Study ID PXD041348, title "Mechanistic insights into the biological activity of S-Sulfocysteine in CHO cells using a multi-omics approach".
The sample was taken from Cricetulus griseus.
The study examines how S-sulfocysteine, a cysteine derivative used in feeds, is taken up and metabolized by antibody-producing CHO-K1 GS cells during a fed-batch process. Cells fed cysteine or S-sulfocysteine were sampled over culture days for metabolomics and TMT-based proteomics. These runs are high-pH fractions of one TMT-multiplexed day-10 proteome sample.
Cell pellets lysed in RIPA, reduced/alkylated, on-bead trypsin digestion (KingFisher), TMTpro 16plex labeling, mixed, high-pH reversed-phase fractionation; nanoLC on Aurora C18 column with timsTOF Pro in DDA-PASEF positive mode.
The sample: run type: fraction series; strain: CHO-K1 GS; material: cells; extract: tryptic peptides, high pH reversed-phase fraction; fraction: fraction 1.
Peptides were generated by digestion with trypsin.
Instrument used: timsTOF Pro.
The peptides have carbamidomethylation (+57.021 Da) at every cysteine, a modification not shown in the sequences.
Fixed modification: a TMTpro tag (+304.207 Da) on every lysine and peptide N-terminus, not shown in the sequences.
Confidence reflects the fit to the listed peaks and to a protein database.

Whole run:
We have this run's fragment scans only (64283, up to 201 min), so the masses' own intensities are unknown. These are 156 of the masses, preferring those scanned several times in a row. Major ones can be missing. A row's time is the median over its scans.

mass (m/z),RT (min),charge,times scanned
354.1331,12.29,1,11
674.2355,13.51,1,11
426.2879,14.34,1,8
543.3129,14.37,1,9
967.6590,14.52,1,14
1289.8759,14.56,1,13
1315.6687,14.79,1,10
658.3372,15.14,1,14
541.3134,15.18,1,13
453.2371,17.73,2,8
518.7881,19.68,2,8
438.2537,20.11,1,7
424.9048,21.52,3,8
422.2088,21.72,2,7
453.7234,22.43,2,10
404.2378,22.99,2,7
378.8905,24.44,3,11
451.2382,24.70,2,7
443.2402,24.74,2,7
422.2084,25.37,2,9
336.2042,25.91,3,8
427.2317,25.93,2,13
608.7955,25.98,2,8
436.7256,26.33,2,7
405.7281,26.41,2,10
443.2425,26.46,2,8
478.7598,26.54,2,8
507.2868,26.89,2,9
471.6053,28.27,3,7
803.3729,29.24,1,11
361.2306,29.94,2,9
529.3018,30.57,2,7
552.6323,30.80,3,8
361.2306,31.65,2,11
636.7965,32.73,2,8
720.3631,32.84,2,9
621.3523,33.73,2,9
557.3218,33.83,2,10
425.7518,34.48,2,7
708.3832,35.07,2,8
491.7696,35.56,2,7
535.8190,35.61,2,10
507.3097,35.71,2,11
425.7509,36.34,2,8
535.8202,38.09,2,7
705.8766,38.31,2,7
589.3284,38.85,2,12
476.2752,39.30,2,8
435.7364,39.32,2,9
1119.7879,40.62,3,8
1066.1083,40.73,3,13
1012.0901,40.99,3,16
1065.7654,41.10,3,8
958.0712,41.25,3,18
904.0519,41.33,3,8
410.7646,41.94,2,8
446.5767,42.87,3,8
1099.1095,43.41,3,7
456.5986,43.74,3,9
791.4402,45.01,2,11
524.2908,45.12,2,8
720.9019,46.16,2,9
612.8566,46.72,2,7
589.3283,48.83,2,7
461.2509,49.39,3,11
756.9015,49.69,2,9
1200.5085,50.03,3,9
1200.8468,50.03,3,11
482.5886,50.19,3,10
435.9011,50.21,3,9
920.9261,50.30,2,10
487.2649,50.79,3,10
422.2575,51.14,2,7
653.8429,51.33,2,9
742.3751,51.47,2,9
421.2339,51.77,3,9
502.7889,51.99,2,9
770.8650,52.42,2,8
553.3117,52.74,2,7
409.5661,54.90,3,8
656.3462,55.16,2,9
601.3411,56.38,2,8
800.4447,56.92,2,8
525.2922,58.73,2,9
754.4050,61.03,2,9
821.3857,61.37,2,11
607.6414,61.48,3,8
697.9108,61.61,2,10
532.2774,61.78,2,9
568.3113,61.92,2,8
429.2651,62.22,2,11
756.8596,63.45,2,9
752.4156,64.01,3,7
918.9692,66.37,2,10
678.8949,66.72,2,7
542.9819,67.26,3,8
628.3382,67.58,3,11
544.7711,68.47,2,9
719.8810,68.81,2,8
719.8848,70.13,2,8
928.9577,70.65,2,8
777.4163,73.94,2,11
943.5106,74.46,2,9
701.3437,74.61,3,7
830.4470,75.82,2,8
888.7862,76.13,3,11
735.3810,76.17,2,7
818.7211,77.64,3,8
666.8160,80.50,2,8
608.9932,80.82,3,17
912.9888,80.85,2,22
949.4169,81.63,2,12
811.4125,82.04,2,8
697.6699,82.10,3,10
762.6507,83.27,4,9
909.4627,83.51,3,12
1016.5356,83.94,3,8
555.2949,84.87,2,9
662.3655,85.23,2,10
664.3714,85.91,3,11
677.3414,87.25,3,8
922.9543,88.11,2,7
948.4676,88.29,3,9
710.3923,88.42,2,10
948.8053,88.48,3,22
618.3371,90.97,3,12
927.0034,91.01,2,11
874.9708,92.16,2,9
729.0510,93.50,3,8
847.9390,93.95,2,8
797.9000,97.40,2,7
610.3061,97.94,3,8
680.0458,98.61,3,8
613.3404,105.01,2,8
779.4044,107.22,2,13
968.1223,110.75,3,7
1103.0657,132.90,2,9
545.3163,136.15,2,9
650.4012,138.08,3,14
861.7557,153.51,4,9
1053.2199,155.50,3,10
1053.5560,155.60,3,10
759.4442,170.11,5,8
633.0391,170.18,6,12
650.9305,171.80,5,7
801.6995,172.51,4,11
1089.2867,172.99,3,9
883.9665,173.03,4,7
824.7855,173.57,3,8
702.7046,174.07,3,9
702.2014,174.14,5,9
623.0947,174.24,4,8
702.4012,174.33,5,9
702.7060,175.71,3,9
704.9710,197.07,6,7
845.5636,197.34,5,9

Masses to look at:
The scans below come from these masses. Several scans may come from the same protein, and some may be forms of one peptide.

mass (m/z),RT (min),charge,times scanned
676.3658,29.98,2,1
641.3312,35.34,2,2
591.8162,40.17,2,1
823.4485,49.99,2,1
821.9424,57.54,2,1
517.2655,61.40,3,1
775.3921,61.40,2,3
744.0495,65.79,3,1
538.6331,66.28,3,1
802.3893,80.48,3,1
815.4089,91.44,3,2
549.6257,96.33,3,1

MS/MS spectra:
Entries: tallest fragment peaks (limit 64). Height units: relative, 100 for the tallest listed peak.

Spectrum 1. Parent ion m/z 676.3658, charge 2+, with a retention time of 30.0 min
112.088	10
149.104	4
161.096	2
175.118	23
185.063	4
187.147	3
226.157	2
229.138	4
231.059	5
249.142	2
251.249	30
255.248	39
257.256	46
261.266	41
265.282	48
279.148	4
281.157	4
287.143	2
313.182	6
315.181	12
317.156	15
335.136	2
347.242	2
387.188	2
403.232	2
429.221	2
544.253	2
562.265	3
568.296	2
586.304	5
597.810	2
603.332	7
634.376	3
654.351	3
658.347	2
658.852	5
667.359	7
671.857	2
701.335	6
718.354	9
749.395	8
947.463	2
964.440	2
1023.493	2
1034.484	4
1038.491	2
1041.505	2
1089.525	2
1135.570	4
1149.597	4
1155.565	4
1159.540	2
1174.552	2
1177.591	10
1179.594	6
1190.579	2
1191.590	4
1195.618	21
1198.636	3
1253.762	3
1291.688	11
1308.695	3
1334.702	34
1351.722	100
Hits:
- TLDDSANRR - highly likely
Protein: Adenylosuccinate lyase (ADSL, D0UZH8)
Peak assignments: y1 175.118, y5 603.332, y6 718.354, b3 634.376, b4 749.395, b8 1177.591, y5-NH3 586.304, y6-NH3 701.335, prec-H2O^2+ 667.359, prec 1351.722

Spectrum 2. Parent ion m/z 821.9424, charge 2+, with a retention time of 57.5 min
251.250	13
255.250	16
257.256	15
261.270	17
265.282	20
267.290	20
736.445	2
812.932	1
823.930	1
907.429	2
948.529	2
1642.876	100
Hits:
- SESSPDGEVK - about even
Protein: Serine/arginine repetitive matrix protein 2 (I79_022432, G3IFB0), if the peptide is right
Peak assignments: y4 736.445, y6 948.529, b6 907.429, prec-H2O^2+ 812.932, prec 1642.876

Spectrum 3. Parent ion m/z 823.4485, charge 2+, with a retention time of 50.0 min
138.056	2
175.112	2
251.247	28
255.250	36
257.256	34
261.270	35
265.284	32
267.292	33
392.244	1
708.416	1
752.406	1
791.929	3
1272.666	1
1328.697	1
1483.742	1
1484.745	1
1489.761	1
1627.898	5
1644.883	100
Hits:
- SGSESSVEQK - about even
Protein: Serine/arginine repetitive matrix protein 2 (I79_022432, G3IFB0), if the peptide is right
Peak assignments: y3 708.416, b1 392.244

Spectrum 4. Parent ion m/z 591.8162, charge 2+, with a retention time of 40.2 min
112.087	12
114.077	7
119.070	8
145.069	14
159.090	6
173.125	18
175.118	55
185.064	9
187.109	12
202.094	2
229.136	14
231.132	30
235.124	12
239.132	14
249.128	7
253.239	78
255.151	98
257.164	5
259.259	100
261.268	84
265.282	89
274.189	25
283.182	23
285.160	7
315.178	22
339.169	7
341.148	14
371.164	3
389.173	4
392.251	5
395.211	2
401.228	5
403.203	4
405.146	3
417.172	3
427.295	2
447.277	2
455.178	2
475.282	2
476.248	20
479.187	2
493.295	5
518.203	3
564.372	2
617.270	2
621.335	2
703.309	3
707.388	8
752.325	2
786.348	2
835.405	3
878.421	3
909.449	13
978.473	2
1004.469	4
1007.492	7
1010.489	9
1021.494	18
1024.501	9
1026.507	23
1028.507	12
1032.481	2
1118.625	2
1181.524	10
Hits:
- STVDSDVR - highly likely
Protein: Ankycorbin isoform X1 (Rai14, A0A9J7J9M1)
Peak assignments: y1 175.118, y2 274.189, y4 476.248, b1 392.251, b2 493.295, b4 707.388, b6 909.449, y2-NH3 257.164, b2-H2O 475.282, a3 564.372, imm. R-NH3 112.087

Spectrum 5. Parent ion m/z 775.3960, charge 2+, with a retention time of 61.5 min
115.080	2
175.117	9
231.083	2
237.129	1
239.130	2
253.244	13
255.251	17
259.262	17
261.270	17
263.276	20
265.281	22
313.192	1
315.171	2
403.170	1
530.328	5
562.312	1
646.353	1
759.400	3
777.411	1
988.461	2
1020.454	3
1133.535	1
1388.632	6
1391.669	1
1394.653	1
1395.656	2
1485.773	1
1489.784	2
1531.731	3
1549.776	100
Hits:
- QEGGDNDLIER - highly likely
Protein: Adenylosuccinate lyase (ADSL, D0UZH8)
Peak assignments: y1 175.117, y4 530.328, y6 759.400, y9 988.461, b2 562.312, b7 1020.454, b8 1133.535, prec 1549.776

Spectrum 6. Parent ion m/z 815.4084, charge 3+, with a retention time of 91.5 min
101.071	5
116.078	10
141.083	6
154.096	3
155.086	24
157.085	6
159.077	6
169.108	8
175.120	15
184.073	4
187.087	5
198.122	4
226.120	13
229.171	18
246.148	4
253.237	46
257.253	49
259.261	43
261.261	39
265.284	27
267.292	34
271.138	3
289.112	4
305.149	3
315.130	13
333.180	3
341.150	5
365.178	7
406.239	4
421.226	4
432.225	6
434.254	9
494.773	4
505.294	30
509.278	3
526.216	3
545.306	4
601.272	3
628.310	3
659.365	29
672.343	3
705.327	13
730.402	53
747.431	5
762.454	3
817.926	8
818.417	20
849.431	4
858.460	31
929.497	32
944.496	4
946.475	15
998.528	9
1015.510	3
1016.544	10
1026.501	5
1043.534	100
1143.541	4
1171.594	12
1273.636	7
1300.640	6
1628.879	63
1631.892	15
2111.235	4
Hits:
- EAPGAQASQEGAPQLCLGEAR - almost certain
Protein: Transcription termination factor 2 (Ttf2, A0A8C2LKP0)
Peak assignments: y1 175.120, y4 432.225, y5 545.306, y6 705.327, y7 818.417, y8 946.475, y9 1043.534, y11 1171.594, y12 1300.640, b1 434.254, b2 505.294, b4 659.365, b5 730.402, b6 858.460, b7 929.497, b8 1016.544, b10 1273.636, y9-NH3 1026.501, b8-H2O 998.528, int(AS) 159.077, int(PQ-CO) 198.122, int(PQ) 226.120, int(AQA) 271.138, int(QEG) 315.130, imm. Q 101.071

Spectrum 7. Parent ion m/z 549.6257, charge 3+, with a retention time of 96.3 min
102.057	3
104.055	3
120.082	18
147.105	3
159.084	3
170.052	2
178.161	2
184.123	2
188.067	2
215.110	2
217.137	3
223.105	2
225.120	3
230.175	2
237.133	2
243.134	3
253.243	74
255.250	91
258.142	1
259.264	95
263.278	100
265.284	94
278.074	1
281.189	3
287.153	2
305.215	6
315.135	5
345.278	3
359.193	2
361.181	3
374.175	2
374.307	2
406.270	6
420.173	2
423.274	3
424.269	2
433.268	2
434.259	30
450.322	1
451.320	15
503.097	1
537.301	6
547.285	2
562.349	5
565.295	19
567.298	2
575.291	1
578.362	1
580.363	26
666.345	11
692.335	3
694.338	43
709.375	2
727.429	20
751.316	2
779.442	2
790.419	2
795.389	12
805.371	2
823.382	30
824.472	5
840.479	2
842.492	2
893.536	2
Hits:
- EMEEPFEK - almost certain
Protein: Adenylosuccinate lyase (ADSL, D0UZH8)
Peak assignments: y1 451.320, y2 580.363, y3 727.429, y4 824.472, b1 434.259, b2 565.295, b3 694.338, b4 823.382, y2-H2O 562.349, b2-H2O 547.285, b4-H2O 805.371, a2 537.301, a3 666.345, a4 795.389, imm. M 104.055, imm. F 120.082, cleaved tag 305.215

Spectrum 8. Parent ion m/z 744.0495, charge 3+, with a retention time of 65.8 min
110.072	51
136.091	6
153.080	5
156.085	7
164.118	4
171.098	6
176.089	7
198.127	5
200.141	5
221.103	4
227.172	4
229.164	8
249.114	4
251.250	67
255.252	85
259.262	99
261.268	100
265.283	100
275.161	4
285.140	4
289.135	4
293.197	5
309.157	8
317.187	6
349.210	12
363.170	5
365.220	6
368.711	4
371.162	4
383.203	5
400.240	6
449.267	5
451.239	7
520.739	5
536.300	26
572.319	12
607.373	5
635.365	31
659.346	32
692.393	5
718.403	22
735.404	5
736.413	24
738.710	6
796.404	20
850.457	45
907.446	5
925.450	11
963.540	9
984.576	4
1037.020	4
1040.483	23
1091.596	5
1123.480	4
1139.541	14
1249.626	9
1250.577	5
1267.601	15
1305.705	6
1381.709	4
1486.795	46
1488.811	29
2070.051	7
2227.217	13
Hits:
- SGSVTNIQVDEHSATPQR - almost certain
Protein: Serine/arginine repetitive matrix protein 2 (I79_022432, G3IFB0)
Peak assignments: y5 572.319, y6 659.346, y7 796.404, y8 925.450, y9 1040.483, y9^2+ 520.739, y10 1139.541, y11 1267.601, b2 449.267, b3 536.300, b4 635.365, b5 736.413, b6 850.457, b7 963.540, b8 1091.596, b10 1305.705, y3-NH3 383.203, y8-H2O 907.446, y11-NH3 1250.577, b5-H2O 718.403, a4 607.373, imm. H 110.072

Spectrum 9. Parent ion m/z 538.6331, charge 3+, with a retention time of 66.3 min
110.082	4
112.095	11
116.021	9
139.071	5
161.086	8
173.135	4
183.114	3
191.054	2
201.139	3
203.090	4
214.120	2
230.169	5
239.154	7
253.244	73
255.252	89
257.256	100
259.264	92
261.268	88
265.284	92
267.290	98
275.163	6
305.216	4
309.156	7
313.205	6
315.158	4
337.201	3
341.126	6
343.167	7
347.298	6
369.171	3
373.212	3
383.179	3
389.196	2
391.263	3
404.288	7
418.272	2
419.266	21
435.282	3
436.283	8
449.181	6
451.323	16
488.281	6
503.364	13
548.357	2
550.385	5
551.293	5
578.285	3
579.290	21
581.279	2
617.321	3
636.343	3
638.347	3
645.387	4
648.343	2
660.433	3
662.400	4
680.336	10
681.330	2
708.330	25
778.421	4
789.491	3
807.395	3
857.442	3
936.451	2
Hits:
- NCEVEQVK - highly likely
Protein: Phosphatidylserine decarboxylase proenzyme, mitochondrial (Pisd, P27465)
Peak assignments: y1 451.323, y2 550.385, b2 579.290, b3 708.330, b4 807.395, b5 936.451, y3-H2O 660.433, y4-H2O 789.491, a1 391.263, a2 551.293, a3 680.336, cleaved tag 305.216

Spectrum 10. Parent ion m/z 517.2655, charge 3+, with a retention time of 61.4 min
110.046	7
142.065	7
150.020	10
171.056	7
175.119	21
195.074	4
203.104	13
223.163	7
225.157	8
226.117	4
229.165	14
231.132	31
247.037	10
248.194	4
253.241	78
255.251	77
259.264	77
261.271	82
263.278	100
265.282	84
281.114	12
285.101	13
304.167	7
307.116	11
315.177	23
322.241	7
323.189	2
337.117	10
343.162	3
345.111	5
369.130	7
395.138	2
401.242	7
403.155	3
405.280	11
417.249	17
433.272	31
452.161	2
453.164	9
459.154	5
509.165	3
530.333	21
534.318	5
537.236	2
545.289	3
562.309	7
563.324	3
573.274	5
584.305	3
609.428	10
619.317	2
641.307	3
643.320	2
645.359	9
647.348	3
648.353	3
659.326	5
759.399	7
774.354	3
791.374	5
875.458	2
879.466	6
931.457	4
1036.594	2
Same neutral mass as scan 5, at another charge and at about the same time. Shared peaks include scan 5's b2, y1, y4 and y6.
Hits:
- QEGGDNDLIER - almost certain
Protein: Adenylosuccinate lyase (ADSL, D0UZH8)
Peak assignments: y1 175.119, y2 304.167, y3 417.249, y4 530.333, y5 645.359, y6 759.399, y8 931.457, b1 433.272, b2 562.309, b5 791.374, b2-NH3 545.289, b4-NH3 659.326, b5-NH3 774.354, a1 405.280, a2 534.318

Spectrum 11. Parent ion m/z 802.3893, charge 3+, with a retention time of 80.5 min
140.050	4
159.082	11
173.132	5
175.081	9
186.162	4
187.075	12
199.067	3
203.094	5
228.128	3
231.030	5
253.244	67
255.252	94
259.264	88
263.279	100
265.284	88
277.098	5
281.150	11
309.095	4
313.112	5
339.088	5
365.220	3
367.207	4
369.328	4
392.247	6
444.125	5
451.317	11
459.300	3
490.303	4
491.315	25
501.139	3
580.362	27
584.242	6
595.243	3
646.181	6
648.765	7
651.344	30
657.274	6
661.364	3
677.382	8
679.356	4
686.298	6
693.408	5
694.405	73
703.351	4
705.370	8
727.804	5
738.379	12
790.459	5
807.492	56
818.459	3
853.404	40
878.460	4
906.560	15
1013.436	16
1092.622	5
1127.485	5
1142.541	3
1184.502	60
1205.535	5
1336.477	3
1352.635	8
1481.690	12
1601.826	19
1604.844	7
Hits:
- SVCSDCNGEGEVINEK - almost certain
Protein: DnaJ homolog subfamily A member 2 (Dnaja2, A0A8C2MJR1)
Peak assignments: y1 451.317, y2 580.362, y3 694.405, y4 807.492, y5 906.560, y7 1092.622, b1 392.247, b2 491.315, b3 651.344, b4 738.379, b5 853.404, b6 1013.436, b7 1127.485, b8 1184.502, y3-NH3 677.382, y4-NH3 790.459

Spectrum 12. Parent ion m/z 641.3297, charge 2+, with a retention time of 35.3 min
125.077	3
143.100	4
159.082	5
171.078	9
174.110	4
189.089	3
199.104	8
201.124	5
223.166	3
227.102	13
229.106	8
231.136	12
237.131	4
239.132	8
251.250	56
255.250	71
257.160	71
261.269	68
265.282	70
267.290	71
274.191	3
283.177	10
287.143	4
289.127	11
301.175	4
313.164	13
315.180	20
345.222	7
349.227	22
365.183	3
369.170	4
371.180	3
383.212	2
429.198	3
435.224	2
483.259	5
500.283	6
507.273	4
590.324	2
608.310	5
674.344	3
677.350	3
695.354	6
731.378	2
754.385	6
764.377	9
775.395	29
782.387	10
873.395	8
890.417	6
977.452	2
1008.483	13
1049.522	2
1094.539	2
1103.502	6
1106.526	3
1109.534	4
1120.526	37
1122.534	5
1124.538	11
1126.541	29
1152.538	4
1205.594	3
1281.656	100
Hits:
- SDTSSPEVR - almost certain
Protein: Serine/arginine repetitive matrix protein 2 (I79_022432, G3IFB0)
Peak assignments: y2 274.191, y4 500.283, y6 674.344, y7 775.395, y8 890.417, b2 507.273, b4 695.354, b5 782.387, b7 1008.483, y2-NH3 257.160, y4-NH3 483.259, y8-NH3 873.395, b4-H2O 677.350, b5-H2O 764.377, prec 1281.656

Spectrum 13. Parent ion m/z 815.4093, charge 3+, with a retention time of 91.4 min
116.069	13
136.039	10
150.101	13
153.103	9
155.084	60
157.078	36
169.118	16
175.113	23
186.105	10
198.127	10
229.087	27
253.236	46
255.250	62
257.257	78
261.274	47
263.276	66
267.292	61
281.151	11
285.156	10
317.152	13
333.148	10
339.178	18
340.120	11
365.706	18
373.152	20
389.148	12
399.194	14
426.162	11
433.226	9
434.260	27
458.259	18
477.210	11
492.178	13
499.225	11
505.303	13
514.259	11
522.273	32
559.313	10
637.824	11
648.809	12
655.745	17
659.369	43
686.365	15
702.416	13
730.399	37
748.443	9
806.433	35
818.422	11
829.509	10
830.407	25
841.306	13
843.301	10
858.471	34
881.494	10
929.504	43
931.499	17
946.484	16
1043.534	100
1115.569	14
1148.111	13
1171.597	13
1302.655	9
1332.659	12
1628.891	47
Same precursor as scan 6 and at about the same time. Recurring here: scan 6's b4, b5, b6, b7, y7, y8, y9 and y11.
Hits:
- EAPGAQASQEGAPQLCLGEAR - almost certain
Protein: Transcription termination factor 2 (Ttf2, A0A8C2LKP0)
Peak assignments: y7 818.422, y8 946.484, y9 1043.534, y9^2+ 522.273, y11 1171.597, b1 434.260, b2 505.303, b4 659.369, b5 730.399, b6 858.471, b7 929.504, a5 702.416

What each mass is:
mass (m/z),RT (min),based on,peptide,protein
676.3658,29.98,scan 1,TLDDSANRR,ADSL
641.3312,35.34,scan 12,SDTSSPEVR,Serine/arginine repetitive matrix protein 2 (G3IFB0)
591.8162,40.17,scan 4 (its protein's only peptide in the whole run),STVDSDVR,Rai14 (rests on one peptide)
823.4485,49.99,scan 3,SGSESSVEQK (uncertain),"Serine/arginine repetitive matrix protein 2 (G3IFB0), if the peptide is right"
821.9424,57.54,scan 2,SESSPDGEVK (uncertain),"Serine/arginine repetitive matrix protein 2 (G3IFB0), if the peptide is right"
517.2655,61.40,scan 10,QEGGDNDLIER,ADSL
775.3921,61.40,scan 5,QEGGDNDLIER,ADSL
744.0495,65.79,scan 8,SGSVTNIQVDEHSATPQR,Serine/arginine repetitive matrix protein 2 (G3IFB0)
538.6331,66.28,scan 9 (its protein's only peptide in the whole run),NCEVEQVK,Pisd (rests on one peptide)
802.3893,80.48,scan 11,SVCSDCNGEGEVINEK,Dnaja2
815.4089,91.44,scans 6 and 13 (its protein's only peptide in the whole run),EAPGAQASQEGAPQLCLGEAR,Ttf2 (rests on one peptide)
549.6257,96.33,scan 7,EMEEPFEK,ADSL

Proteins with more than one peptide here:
- Scans 1, 5, 7 and 10: 3 peptides of Adenylosuccinate lyase (ADSL, D0UZH8). These scans cover residues 277-284, 330-338 and 416-426 of its 484 residues.
- Scans 8 and 12: 2 peptides of Serine/arginine repetitive matrix protein 2 (I79_022432, G3IFB0). These scans cover residues 862-879 and 1074-1082 of its 2791 residues. Scans 2 and 3 may belong here too.